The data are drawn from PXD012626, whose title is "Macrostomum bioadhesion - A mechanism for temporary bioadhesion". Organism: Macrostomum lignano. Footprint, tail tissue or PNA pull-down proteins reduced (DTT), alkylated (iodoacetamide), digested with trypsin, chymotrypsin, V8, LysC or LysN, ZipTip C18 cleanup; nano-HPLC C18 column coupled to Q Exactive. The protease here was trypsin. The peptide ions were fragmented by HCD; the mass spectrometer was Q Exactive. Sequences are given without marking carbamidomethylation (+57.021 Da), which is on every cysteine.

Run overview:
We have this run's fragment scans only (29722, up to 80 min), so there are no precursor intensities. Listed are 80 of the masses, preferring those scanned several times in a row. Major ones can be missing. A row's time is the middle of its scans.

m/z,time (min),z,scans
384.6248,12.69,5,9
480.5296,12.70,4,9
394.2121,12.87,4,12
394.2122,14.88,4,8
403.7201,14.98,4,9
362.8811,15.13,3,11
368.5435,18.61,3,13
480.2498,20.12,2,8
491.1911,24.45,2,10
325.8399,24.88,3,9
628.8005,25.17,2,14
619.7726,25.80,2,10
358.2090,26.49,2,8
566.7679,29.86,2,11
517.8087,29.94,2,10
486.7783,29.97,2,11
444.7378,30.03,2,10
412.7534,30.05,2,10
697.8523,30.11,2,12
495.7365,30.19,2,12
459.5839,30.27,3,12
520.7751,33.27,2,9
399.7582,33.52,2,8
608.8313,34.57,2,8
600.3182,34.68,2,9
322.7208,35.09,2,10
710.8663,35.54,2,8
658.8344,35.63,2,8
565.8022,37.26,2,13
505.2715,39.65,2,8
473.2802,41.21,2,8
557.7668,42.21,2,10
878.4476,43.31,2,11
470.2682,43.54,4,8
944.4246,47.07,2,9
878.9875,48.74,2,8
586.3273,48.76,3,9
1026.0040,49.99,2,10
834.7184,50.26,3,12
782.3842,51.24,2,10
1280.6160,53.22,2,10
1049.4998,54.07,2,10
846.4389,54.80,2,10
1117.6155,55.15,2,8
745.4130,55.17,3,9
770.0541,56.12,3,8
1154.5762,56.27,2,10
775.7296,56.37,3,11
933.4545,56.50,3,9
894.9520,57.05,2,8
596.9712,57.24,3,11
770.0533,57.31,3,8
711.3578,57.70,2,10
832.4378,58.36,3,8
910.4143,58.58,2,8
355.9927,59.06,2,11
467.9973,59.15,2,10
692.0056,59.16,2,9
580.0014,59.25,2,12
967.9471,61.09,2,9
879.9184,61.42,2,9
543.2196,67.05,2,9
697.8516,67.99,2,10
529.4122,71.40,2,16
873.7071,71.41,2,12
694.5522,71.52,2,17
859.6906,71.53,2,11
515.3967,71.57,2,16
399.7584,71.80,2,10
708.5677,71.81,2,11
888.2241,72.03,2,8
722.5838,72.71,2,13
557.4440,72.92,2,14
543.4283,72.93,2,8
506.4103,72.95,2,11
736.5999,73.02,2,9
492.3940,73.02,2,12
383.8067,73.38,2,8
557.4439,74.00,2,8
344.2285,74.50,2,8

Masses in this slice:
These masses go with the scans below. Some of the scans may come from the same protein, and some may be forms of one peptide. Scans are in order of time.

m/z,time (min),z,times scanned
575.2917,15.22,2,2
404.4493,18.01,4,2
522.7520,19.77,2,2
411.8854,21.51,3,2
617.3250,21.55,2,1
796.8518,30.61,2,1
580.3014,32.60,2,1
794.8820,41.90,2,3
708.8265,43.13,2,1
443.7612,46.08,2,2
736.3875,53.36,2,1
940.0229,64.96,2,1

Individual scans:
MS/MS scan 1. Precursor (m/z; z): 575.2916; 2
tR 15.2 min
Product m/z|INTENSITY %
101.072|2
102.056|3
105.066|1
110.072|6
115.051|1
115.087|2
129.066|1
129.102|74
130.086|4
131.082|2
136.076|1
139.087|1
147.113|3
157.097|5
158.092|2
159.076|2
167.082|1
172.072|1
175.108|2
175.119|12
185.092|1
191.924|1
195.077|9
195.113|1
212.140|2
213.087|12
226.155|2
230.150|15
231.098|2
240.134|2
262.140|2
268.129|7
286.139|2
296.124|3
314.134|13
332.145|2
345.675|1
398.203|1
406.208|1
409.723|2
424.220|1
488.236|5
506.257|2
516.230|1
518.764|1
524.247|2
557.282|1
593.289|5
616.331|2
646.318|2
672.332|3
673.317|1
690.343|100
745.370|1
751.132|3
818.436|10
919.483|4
Best match: (+42.01)-STTKPSTTER [99%]
Protein: Serine/threonine-protein phosphatase (BOX15_Mlig021961g2, A0A267EA29)
Labelled peaks:
175.119	y1+ +R
506.257	y4+ +TTE
593.289	y5+ +S
690.343	y6+ +P
345.675	y6++
818.436	y7+ +K
409.723	y7++
919.483	y8+ +T
231.098	b2+ +(+42.01)-ST
332.145	b3+ +T
745.370	b7+
488.236	b9++ +TE
158.092	y1-NH3+
672.332	y6-H2O+
673.317	y6-NH3+
213.087	b2-H2O+
314.134	b3-H2O+
102.056	a1+
157.097	int PS-CO
167.082	int PS-H2O
185.092	int PS
212.140	int TK-H2O
226.155	int KP
230.150	int TK
268.129	int PST-H2O
286.139	int PST
516.230	int PSTTE

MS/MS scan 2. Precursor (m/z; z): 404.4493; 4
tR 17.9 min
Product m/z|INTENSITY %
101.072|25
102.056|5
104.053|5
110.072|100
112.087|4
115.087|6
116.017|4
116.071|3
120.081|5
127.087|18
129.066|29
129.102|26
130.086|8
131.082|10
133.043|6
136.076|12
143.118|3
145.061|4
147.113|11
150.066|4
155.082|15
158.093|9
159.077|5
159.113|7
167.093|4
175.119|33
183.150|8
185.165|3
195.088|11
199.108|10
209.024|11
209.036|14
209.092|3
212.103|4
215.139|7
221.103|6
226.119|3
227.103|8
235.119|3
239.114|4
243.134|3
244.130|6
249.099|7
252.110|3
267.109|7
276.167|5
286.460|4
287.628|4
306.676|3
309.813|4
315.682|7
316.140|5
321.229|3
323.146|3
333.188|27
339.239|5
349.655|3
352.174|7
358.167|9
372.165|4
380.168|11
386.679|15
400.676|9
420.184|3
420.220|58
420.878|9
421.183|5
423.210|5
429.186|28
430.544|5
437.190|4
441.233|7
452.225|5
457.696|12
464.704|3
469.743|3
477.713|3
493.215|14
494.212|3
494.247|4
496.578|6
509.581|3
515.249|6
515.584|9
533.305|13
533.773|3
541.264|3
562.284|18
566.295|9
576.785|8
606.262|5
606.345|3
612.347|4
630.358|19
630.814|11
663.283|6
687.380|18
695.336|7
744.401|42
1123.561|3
Best match: AGPEHGGAGHGGPLSGTR [99%]
Protein: Ig-like domain-containing protein (BOX15_Mlig032605g1, A0A267GRW6)
Labelled peaks:
175.119	y1+ +R
276.167	y2+ +T
333.188	y3+ +G
420.220	y4+ +S
533.305	y5+ +L
630.358	y6+ +P
315.682	y6++
687.380	y7+ +G
744.401	y8+ +G
441.233	y9++ +H
469.743	y10++ +G
533.773	y12++ +GA
1123.561	y13+ +G
562.284	y13++
630.814	y14++ +H
420.878	y14+++
695.336	y15++ +E
515.249	y17+++ +GP
129.066	b2+ +AG
226.119	b3+ +P
606.262	b7+
464.704	b11++
493.215	b12++ +G
158.093	y1-NH3+
612.347	y6-H2O+
306.676	y6-H2O++
101.072	a2+
127.087	int GP-CO
131.082	int GT-CO
145.061	int SG
155.082	int GP
159.077	int GT
167.093	int HG-CO
195.088	int HG
199.108	int PE-CO
209.092	int PE-H2O
212.103	int GGP
227.103	int PE
239.114	int EH-CO
249.099	int EH-H2O
252.110	int HGG
267.109	int EH
323.146	int HGGA
421.183	int GPEH
102.056	Imm-E
110.072	Imm-H
112.087	Imm-R-NH3
515.584	y17+++ iso1

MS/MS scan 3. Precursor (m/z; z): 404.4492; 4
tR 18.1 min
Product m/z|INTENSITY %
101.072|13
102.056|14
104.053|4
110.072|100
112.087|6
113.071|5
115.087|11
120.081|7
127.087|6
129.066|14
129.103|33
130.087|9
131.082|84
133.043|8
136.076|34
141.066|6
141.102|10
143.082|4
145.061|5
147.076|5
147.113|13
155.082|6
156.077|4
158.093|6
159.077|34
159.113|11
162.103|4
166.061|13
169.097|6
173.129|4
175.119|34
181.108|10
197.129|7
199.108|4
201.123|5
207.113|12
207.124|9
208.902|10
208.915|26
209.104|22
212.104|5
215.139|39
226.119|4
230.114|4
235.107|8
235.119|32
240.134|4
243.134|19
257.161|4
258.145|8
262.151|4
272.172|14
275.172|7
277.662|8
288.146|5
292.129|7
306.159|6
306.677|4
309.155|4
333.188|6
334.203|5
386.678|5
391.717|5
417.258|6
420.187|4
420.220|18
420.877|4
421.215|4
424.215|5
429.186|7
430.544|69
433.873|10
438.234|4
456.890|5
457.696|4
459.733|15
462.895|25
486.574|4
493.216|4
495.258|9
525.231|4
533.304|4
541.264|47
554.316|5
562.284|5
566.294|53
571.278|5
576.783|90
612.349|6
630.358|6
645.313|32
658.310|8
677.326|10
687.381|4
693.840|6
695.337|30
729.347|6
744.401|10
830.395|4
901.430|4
Same precursor as scan 2 and at about the same time. The peaks in common include scan 2's y4+, y5+, y6+, y7+, y8+, y13++, y14+++ and y15++.
Best match: AGPEHGGAGHGGPLSGTR [99%]
Protein: Ig-like domain-containing protein (BOX15_Mlig032605g1, A0A267GRW6)
Labelled peaks:
175.119	y1+ +R
333.188	y3+ +GT
420.220	y4+ +S
533.304	y5+ +L
630.358	y6+ +P
687.381	y7+ +G
744.401	y8+ +G
562.284	y13++
420.877	y14+++ +H
695.337	y15++ +E
129.066	b2+ +AG
226.119	b3+ +P
493.216	b12++
158.093	y1-NH3+
612.349	y6-H2O+
306.677	y6-H2O++
101.072	a2+
102.056	Imm-E
110.072	Imm-H
112.087	Imm-R-NH3
421.215	y14+++ iso1

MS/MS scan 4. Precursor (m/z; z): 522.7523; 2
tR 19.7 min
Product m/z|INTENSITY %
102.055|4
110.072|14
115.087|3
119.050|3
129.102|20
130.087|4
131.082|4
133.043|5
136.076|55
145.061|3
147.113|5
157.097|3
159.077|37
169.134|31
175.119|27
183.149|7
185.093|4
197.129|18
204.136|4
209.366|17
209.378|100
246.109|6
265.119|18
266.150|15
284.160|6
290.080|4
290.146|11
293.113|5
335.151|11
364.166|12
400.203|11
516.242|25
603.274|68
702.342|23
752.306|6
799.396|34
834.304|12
Best match: TGSPVSPEDR [99%]
Protein: VWFA domain-containing protein (BOX15_Mlig004350g1, A0A267EG50)
Labelled peaks:
175.119	y1+ +R
290.146	y2+ +D
516.242	y4+ +PE
603.274	y5+ +S
702.342	y6+ +V
799.396	y7+ +P
400.203	y7++
159.077	b2+ +TG
246.109	b3+ +S
131.082	a2+
266.150	int SPV-H2O
284.160	int SPV
102.055	Imm-E

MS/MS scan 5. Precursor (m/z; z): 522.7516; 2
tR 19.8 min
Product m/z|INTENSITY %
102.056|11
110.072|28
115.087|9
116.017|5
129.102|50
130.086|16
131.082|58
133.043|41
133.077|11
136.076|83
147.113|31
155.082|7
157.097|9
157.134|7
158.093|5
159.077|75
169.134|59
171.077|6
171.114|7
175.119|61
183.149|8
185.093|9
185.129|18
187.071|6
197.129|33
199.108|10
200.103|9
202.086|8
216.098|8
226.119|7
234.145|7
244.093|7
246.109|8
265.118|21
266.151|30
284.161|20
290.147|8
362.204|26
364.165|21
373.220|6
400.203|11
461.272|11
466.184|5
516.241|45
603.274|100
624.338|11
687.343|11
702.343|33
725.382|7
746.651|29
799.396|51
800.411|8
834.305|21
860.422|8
Same precursor as scan 4 and at about the same time. The peaks in common include that scan's b3+, y1+, y2+, y4+, y5+, y6+, y7+ and y7++.
Best match: TGSPVSPEDR [99%]
Protein: VWFA domain-containing protein (BOX15_Mlig004350g1, A0A267EG50)
Labelled peaks:
175.119	y1+ +R
290.147	y2+ +D
516.241	y4+ +PE
603.274	y5+ +S
702.343	y6+ +V
799.396	y7+ +P
400.203	y7++
159.077	b2+ +TG
246.109	b3+ +S
158.093	y1-NH3+
131.082	a2+
266.151	int SPV-H2O
284.161	int SPV
102.056	Imm-E

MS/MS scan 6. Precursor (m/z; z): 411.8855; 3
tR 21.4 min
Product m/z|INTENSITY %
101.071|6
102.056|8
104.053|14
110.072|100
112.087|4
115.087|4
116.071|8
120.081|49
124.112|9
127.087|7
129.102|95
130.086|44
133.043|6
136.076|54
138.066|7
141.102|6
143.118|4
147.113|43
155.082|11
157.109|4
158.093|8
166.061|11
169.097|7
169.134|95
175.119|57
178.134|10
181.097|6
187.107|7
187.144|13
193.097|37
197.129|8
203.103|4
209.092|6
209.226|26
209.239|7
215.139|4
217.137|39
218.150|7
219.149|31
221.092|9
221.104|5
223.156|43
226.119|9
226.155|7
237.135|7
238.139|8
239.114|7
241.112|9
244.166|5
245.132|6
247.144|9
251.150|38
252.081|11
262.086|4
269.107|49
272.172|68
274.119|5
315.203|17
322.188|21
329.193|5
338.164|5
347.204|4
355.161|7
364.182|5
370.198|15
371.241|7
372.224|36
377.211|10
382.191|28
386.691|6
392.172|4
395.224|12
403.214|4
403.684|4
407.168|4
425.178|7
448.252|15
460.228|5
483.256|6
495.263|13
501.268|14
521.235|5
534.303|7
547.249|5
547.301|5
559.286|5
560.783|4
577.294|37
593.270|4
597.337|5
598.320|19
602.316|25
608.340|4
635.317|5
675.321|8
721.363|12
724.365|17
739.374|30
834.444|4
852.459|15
Best match: LMHIHTEGPAK [99%]
Protein: Uncharacterized protein (BOX15_Mlig011356g1, A0A267GGB3)
Labelled peaks:
147.113	y1+ +K
218.150	y2+ +A
315.203	y3+ +P
372.224	y4+ +G
501.268	y5+ +E
602.316	y6+ +T
739.374	y7+ +H
852.459	y8+ +I
495.263	y9++ +H
560.783	y10++ +M
245.132	b2+ +LM
382.191	b3+ +H
460.228	b8++
129.102	y1-H2O+
130.086	y1-NH3+
483.256	y5-H2O+
721.363	y7-H2O+
834.444	y8-H2O+
364.182	b3-H2O+
217.137	a2+
226.119	int GPA
355.161	int EGPA
425.178	int HTEG
102.056	Imm-E
104.053	Imm-M
110.072	Imm-H

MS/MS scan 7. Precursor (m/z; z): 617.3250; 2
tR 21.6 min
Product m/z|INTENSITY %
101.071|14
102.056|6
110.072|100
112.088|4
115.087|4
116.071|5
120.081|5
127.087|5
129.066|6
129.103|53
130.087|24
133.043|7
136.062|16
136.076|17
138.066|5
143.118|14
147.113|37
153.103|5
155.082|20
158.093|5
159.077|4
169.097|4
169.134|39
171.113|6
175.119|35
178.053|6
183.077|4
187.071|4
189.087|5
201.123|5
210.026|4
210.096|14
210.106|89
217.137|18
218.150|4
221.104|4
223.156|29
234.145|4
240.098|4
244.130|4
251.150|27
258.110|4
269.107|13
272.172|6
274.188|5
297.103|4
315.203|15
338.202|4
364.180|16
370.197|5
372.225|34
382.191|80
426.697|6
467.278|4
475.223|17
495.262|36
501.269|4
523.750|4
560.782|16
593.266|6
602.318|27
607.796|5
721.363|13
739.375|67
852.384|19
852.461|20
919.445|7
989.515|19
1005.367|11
The same neutral mass as scan 6, at another charge and at about the same time. Shared peaks include scan 6's y3+, y4+, y5+, y6+, y7+, y8+, y9++ and y10++.
Best match: LMHIHTEGPAK [99%]
Protein: Uncharacterized protein (BOX15_Mlig011356g1, A0A267GGB3)
Labelled peaks:
147.113	y1+ +K
218.150	y2+ +A
315.203	y3+ +P
372.225	y4+ +G
501.269	y5+ +E
602.318	y6+ +T
739.375	y7+ +H
852.461	y8+ +I
989.515	y9+ +H
495.262	y9++
560.782	y10++ +M
382.191	b3+ +LMH
919.445	b8+
129.103	y1-H2O+
130.087	y1-NH3+
201.123	y2-NH3+
721.363	y7-H2O+
364.180	b3-H2O+
217.137	a2+
127.087	int GP-CO
155.082	int GP
159.077	int EG-CO
169.097	int PA
187.071	int EG
223.156	int HI-CO
251.150	int HI
269.107	int MH
102.056	Imm-E
110.072	Imm-H

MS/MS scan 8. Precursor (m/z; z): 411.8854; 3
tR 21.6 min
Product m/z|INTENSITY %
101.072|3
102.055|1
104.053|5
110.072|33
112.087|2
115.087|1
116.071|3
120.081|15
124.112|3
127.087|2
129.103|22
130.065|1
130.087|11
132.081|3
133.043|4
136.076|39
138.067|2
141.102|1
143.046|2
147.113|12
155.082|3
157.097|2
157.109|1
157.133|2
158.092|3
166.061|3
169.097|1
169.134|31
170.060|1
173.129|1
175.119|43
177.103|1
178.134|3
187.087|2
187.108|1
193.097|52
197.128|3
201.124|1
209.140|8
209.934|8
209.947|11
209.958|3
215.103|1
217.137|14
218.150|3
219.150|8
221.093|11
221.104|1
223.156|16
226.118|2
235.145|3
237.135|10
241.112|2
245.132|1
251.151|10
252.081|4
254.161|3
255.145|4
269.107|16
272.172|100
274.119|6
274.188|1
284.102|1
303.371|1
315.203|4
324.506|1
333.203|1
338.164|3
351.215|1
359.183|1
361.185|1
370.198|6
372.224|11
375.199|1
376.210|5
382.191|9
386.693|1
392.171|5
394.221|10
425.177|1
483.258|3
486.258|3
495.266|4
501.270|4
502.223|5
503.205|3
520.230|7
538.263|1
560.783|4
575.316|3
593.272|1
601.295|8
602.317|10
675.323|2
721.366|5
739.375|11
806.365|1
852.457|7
The same precursor as scan 6 and at about the same time. The peaks in common include that scan's y2+, y3+, y4+, y5+, y6+, y7+, y8+ and y10++.
Best match: LMHIHTEGPAK [99%]
Protein: Uncharacterized protein (BOX15_Mlig011356g1, A0A267GGB3)
Labelled peaks:
147.113	y1+ +K
218.150	y2+ +A
315.203	y3+ +P
372.224	y4+ +G
501.270	y5+ +E
602.317	y6+ +T
739.375	y7+ +H
852.457	y8+ +I
560.783	y10++ +MH
245.132	b2+ +LM
382.191	b3+ +H
129.103	y1-H2O+
130.087	y1-NH3+
201.124	y2-NH3+
483.258	y5-H2O+
721.366	y7-H2O+
361.185	y7-H2O++
486.258	y9-H2O++
217.137	a2+
226.118	int GPA
425.177	int HTEG
102.055	Imm-E
104.053	Imm-M
110.072	Imm-H

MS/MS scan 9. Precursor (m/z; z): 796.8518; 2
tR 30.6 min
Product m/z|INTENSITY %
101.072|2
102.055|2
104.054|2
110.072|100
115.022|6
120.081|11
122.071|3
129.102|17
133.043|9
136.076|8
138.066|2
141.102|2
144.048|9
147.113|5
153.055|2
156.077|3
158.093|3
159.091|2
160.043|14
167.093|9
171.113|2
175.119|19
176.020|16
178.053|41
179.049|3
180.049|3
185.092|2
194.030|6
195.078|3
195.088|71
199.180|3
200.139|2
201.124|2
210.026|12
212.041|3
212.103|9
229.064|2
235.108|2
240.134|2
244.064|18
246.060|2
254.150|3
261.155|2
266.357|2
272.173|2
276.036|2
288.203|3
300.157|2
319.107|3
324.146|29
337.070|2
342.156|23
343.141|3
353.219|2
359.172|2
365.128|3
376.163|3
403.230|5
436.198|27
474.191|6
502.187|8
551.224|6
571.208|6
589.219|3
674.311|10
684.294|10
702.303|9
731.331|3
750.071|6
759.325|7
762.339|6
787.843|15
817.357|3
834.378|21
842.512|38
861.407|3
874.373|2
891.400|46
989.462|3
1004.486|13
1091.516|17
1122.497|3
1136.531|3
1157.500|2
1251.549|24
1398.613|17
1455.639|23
Best match: HGFCSLGPSVDCTR [99%]
Protein: Uncharacterized protein (BOX15_Mlig011356g1, A0A267GGB3)
Labelled peaks:
175.119	y1+ +R
436.198	y3+ +CT
551.224	y4+ +D
834.378	y7+ +PSV
891.400	y8+ +G
1004.486	y9+ +L
1091.516	y10+ +S
1251.549	y11+ +C
1398.613	y12+ +F
1455.639	y13+ +G
195.088	b2+ +HG
342.156	b3+ +F
502.187	b4+ +C
589.219	b5+ +S
702.303	b6+ +L
759.325	b7+ +G
1157.500	b11+
158.093	y1-NH3+
817.357	y7-NH3+
874.373	y8-NH3+
324.146	b3-H2O+
571.208	b5-H2O+
684.294	b6-H2O+
167.093	a2+
474.191	a4+
674.311	a6+
731.331	a7+
787.843	prec-H2O++
171.113	int LG
185.092	int PS
201.124	int SL
365.128	int GFC
110.072	Imm-H
120.081	Imm-F
133.043	Imm-C(cam)

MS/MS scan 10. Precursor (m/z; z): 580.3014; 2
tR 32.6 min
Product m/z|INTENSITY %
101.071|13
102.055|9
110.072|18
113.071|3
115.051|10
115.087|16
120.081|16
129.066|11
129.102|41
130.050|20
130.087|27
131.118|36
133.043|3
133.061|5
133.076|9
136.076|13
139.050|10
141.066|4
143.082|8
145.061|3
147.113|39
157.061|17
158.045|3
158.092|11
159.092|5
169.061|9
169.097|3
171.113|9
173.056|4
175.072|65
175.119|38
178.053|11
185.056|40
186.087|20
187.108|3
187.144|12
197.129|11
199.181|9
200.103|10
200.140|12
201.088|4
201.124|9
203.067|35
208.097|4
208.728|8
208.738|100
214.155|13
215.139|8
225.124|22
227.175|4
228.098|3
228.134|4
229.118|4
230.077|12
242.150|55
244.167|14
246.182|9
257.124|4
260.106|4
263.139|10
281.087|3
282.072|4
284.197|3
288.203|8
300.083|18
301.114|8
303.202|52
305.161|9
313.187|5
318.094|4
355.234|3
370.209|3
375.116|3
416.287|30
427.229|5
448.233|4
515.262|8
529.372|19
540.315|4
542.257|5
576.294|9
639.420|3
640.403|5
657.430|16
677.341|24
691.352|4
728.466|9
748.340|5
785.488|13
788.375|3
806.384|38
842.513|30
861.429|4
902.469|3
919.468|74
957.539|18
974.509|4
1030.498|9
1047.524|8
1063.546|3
Best match: no peptide assigned
Part of the spectrum fits: IQIETQCLR [z=2] - y1+ 175.119, b2+ 242.150, y2+ 288.203, b3+ 355.234, y3+ 448.233, y4+ 576.294, y5+ 677.341, y6+ 806.384, y7+ 919.468, y8+ 1047.524

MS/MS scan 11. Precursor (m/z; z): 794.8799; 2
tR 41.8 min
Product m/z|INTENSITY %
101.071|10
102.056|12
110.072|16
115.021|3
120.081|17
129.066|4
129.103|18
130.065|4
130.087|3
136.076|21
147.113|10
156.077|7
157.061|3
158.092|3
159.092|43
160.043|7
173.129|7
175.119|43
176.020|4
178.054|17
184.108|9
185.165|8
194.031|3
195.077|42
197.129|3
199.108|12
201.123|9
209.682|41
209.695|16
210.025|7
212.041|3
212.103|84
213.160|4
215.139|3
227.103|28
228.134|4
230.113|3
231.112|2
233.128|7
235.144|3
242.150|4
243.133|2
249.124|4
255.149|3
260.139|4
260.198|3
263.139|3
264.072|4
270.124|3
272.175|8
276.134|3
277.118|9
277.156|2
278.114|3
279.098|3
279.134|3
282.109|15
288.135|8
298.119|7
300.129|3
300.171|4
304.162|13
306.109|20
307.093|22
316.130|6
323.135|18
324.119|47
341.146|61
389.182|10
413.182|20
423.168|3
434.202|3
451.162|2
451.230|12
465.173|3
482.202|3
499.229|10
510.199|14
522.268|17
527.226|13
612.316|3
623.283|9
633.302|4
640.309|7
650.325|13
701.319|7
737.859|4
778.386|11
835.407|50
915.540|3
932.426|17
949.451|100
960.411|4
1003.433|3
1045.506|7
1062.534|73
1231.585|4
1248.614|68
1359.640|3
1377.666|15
Best match: NPEWLNGQQAFER [99%]
Protein: Uncharacterized protein (BOX15_Mlig011356g1, A0A267GGB3)
Labelled peaks:
175.119	y1+ +R
304.162	y2+ +E
451.230	y3+ +F
522.268	y4+ +A
650.325	y5+ +Q
778.386	y6+ +Q
835.407	y7+ +G
949.451	y8+ +N
1062.534	y9+ +L
1248.614	y10+ +W
1377.666	y11+ +E
737.859	y12++ +P
212.103	b2+ +NP
341.146	b3+ +E
527.226	b4+ +W
640.309	b5+ +L
158.092	y1-NH3+
434.202	y3-NH3+
633.302	y5-NH3+
932.426	y8-NH3+
1045.506	y9-NH3+
1231.585	y10-NH3+
1359.640	y11-H2O+
195.077	b2-NH3+
323.135	b3-H2O+
324.119	b3-NH3+
510.199	b4-NH3+
623.283	b5-NH3+
184.108	a2+
499.229	a4+
612.316	a5+
199.108	int PE-CO
227.103	int PE
228.134	int LN
249.124	int FE-CO
272.175	int WL-CO
277.118	int FE
288.135	int EW-CO
298.119	int EW-H2O
300.129	int NGQ
300.171	int WL
316.130	int EW
413.182	int PEW
101.071	Imm-Q
102.056	Imm-E
120.081	Imm-F
159.092	Imm-W

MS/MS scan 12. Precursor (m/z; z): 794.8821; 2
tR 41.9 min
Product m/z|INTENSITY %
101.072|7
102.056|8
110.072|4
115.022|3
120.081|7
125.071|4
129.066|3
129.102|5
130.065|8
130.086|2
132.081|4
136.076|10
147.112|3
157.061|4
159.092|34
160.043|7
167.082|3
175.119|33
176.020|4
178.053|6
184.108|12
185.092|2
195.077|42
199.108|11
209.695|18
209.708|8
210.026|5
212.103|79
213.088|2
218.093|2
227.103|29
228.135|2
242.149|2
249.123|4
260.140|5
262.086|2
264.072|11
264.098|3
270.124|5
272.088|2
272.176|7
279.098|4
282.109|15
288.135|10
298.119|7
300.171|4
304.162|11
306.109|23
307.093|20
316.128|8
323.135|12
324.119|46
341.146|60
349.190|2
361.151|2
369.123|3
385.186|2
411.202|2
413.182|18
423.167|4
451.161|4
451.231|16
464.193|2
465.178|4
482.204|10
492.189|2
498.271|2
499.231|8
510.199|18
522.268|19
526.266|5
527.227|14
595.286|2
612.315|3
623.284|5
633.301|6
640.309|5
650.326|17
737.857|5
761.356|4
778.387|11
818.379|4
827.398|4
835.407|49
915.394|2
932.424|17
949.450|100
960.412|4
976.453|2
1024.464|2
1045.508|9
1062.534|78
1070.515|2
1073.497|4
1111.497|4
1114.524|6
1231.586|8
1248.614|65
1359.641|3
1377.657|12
The same precursor as scan 11 and at about the same time. Recurring here: that scan's y5+, y6+, y7+, y8+, y9+, y10+, y11+ and y12++.
Best match: NPEWLNGQQAFER [99%]
Protein: Uncharacterized protein (BOX15_Mlig011356g1, A0A267GGB3)
Labelled peaks:
175.119	y1+ +R
304.162	y2+ +E
451.231	y3+ +F
522.268	y4+ +A
650.326	y5+ +Q
778.387	y6+ +Q
835.407	y7+ +G
949.450	y8+ +N
1062.534	y9+ +L
1248.614	y10+ +W
1377.657	y11+ +E
737.857	y12++ +P
212.103	b2+ +NP
341.146	b3+ +E
527.227	b4+ +W
640.309	b5+ +L
633.301	y5-NH3+
761.356	y6-NH3+
818.379	y7-NH3+
932.424	y8-NH3+
1045.508	y9-NH3+
1231.586	y10-NH3+
1359.641	y11-H2O+
195.077	b2-NH3+
323.135	b3-H2O+
324.119	b3-NH3+
510.199	b4-NH3+
623.284	b5-NH3+
184.108	a2+
499.231	a4+
612.315	a5+
199.108	int PE-CO
227.103	int PE
228.135	int LN
272.176	int WL-CO
288.135	int EW-CO
298.119	int EW-H2O
300.171	int WL
316.128	int EW
385.186	int GQQA
413.182	int PEW
526.266	int PEWL
101.072	Imm-Q
102.056	Imm-E
120.081	Imm-F
159.092	Imm-W

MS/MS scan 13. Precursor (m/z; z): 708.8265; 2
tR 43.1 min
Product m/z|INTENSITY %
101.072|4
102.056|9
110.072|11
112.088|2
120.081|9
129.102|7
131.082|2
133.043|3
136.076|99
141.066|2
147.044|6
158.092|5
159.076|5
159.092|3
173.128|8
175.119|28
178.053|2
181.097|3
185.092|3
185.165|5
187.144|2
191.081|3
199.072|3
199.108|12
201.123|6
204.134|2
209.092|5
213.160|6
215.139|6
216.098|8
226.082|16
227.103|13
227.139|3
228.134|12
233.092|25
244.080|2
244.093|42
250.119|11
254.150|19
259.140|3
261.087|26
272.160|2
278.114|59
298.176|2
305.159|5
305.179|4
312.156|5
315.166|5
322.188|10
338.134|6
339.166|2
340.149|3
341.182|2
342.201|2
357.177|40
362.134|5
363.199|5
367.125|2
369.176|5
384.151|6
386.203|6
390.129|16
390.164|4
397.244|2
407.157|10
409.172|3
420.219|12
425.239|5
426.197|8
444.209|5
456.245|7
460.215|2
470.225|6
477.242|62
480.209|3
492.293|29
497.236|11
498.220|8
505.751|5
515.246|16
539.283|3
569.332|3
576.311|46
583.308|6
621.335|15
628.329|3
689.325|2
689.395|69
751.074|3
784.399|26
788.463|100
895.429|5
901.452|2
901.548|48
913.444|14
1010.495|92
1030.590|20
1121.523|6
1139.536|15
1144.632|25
Best match: YNEPEYEGIFR [99%]
Protein: Uncharacterized protein (BOX15_Mlig011356g1, A0A267GGB3)
Labelled peaks:
175.119	y1+ +R
322.188	y2+ +F
492.293	y4+ +GI
621.335	y5+ +E
784.399	y6+ +Y
913.444	y7+ +E
1010.495	y8+ +P
505.751	y8++
1139.536	y9+ +E
278.114	b2+ +YN
407.157	b3+ +E
158.092	y1-NH3+
305.159	y2-NH3+
895.429	y7-H2O+
497.236	y8-NH3++
1121.523	y9-H2O+
261.087	b2-NH3+
390.129	b3-NH3+
250.119	a2+
390.164	int PEY
102.056	Imm-E
112.088	Imm-R-NH3
120.081	Imm-F
136.076	Imm-Y
Probably co-isolated: ASINEIVLVGGSTR [z=2] - b2+ 159.076, b3+ 272.160, y3+ 363.199, b4+ 386.203, y4+ 420.219, y5+ 477.242, b5+ 515.246, y6+ 576.311, b6+ 628.329, y7+ 689.395, y8+ 788.463, y9+ 901.548, y10+ 1030.590, y11+ 1144.632

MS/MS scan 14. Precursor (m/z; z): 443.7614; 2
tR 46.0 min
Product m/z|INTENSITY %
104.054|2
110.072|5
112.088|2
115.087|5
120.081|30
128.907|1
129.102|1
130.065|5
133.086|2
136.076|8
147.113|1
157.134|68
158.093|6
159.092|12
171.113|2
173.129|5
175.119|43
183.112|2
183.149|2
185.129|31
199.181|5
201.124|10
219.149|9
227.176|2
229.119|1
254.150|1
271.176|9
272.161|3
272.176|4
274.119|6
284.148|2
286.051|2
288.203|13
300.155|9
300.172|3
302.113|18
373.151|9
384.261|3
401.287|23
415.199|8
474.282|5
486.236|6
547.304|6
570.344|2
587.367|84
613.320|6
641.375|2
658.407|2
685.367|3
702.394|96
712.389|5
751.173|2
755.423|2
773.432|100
Best match: IADWLIR [50%]; LADWLLR [50%]
Protein: SUI1 domain-containing protein (BOX15_Mlig023505g1, A0A267GTC3)
Labelled peaks for the first candidate:
175.119	y1+ +R
288.203	y2+ +I
401.287	y3+ +L
587.367	y4+ +W
702.394	y5+ +D
773.432	y6+ +A
185.129	b2+ +IA
300.155	b3+ +D
486.236	b4+ +W
158.093	y1-NH3+
271.176	y2-NH3+
384.261	y3-NH3+
570.344	y4-NH3+
685.367	y5-NH3+
755.423	y6-H2O+
157.134	a2+
272.161	a3+
199.181	int LI-CO
227.176	int LI
272.176	int WL-CO
274.119	int DW-CO
300.172	int WL
302.113	int DW
373.151	int ADW
415.199	int DWL
112.088	Imm-R-NH3
159.092	Imm-W

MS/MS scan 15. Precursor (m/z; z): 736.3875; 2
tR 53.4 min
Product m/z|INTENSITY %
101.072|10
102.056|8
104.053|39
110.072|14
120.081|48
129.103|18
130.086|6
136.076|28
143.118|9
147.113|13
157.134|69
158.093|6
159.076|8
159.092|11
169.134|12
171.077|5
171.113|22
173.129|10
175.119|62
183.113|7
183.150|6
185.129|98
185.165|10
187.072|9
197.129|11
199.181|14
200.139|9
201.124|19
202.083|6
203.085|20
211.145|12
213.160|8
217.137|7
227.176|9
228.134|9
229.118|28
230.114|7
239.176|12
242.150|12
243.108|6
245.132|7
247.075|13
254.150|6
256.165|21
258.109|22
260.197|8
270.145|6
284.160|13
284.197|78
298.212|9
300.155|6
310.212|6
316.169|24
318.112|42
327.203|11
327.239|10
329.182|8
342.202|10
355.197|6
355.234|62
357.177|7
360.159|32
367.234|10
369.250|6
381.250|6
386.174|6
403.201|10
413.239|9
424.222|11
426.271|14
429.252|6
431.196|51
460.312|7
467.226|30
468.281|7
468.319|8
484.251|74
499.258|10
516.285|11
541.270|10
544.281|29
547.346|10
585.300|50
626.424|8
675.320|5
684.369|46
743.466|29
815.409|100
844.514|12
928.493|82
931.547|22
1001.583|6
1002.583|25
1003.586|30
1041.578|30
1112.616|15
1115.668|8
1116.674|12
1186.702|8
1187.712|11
Best match: LDMALIMVTPPDR [99%]
Protein: Uncharacterized protein (BOX15_Mlig011356g1, A0A267GGB3)
Labelled peaks:
175.119	y1+ +R
484.251	y4+ +PPD
585.300	y5+ +T
684.369	y6+ +V
815.409	y7+ +M
928.493	y8+ +I
1041.578	y9+ +L
1112.616	y10+ +A
229.118	b2+ +LD
360.159	b3+ +M
431.196	b4+ +A
544.281	b5+ +L
158.093	y1-NH3+
467.226	y4-NH3+
201.124	a2+
403.201	a4+
516.285	a5+
298.212	int ALI
316.169	int MAL
318.112	int DMA
429.252	int MALI
104.053	Imm-M

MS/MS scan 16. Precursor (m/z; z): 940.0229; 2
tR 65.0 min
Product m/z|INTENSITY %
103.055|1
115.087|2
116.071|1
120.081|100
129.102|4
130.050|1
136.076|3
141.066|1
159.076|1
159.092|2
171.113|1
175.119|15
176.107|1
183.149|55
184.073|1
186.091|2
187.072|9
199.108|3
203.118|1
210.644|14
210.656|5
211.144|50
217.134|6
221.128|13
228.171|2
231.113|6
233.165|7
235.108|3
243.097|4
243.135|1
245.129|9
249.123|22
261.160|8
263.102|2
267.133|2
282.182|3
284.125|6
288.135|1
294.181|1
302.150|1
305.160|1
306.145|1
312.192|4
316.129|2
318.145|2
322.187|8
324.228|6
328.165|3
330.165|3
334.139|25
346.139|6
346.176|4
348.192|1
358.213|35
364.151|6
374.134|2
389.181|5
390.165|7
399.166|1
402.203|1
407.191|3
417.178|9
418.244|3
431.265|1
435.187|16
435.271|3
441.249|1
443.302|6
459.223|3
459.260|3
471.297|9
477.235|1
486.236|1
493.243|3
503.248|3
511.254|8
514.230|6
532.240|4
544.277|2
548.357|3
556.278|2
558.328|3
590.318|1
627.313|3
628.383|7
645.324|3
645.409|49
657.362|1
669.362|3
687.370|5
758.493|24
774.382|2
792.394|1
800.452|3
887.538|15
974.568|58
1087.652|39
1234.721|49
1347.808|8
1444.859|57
Best match: ADFTPIFLSEIPLLFR [99%]
Protein: Uncharacterized protein (BOX15_Mlig011356g1, A0A267GGB3)
Labelled peaks:
175.119	y1+ +R
322.187	y2+ +F
435.271	y3+ +L
548.357	y4+ +L
645.409	y5+ +P
758.493	y6+ +I
887.538	y7+ +E
974.568	y8+ +S
1087.652	y9+ +L
1234.721	y10+ +F
1347.808	y11+ +I
1444.859	y12+ +P
187.072	b2+ +AD
334.139	b3+ +F
435.187	b4+ +T
532.240	b5+ +P
645.324	b6+ +I
792.394	b7+ +F
305.160	y2-NH3+
418.244	y3-NH3+
628.383	y5-NH3+
316.129	b3-H2O+
417.178	b4-H2O+
514.230	b5-H2O+
627.313	b6-H2O+
774.382	b7-H2O+
159.076	a2+
306.145	a3+
407.191	a4+
171.113	int TP-CO
183.149	int PI-CO
199.108	int TP
211.144	int PI
221.128	int FT-CO
231.113	int FT-H2O
233.165	int IF-CO
235.108	int DF-CO
243.135	int EI
249.123	int FT
261.160	int IF
263.102	int DF
294.181	int TPI-H2O
312.192	int TPI
324.228	int IPL
328.165	int FTP-H2O
330.165	int LSE
346.139	int DFT-H2O
346.176	int FTP
348.192	int FLS
358.213	int PIF
364.151	int DFT
459.260	int FTPI
471.297	int PIFL
477.235	int FLSE
558.328	int PIFLS
687.370	int PIFLSE
120.081	Imm-F

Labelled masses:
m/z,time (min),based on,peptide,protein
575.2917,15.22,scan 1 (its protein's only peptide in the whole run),(+42.01)-STTKPSTTER,Serine/threonine-protein phosphatase (A0A267EA29) (rests on one peptide)
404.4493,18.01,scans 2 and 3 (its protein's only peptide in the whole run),AGPEHGGAGHGGPLSGTR,Ig-like domain-containing protein (A0A267GRW6) (rests on one peptide)
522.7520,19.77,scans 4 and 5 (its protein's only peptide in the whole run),TGSPVSPEDR,VWFA domain-containing protein (A0A267EG50) (rests on one peptide)
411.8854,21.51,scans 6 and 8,LMHIHTEGPAK,Uncharacterized protein (A0A267GGB3)
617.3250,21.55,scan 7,LMHIHTEGPAK,Uncharacterized protein (A0A267GGB3)
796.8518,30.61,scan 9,HGFCSLGPSVDCTR,Uncharacterized protein (A0A267GGB3)
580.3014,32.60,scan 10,unknown,-
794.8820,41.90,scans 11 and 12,NPEWLNGQQAFER,Uncharacterized protein (A0A267GGB3)
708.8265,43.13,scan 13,YNEPEYEGIFR,Uncharacterized protein (A0A267GGB3)
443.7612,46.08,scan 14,IADWLIR (I or L uncertain),SUI1 domain-containing protein (A0A267GTC3)
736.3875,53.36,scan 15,LDMALIMVTPPDR,Uncharacterized protein (A0A267GGB3)
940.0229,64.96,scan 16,ADFTPIFLSEIPLLFR,Uncharacterized protein (A0A267GGB3)

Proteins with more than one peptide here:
- Scans 6, 7, 8, 9, 11, 12, 13, 15 and 16: 6 peptides of Uncharacterized protein (BOX15_Mlig011356g1, A0A267GGB3). These scans cover residues 44-56, 94-115, 134-149 and 155-181 of its 477 residues.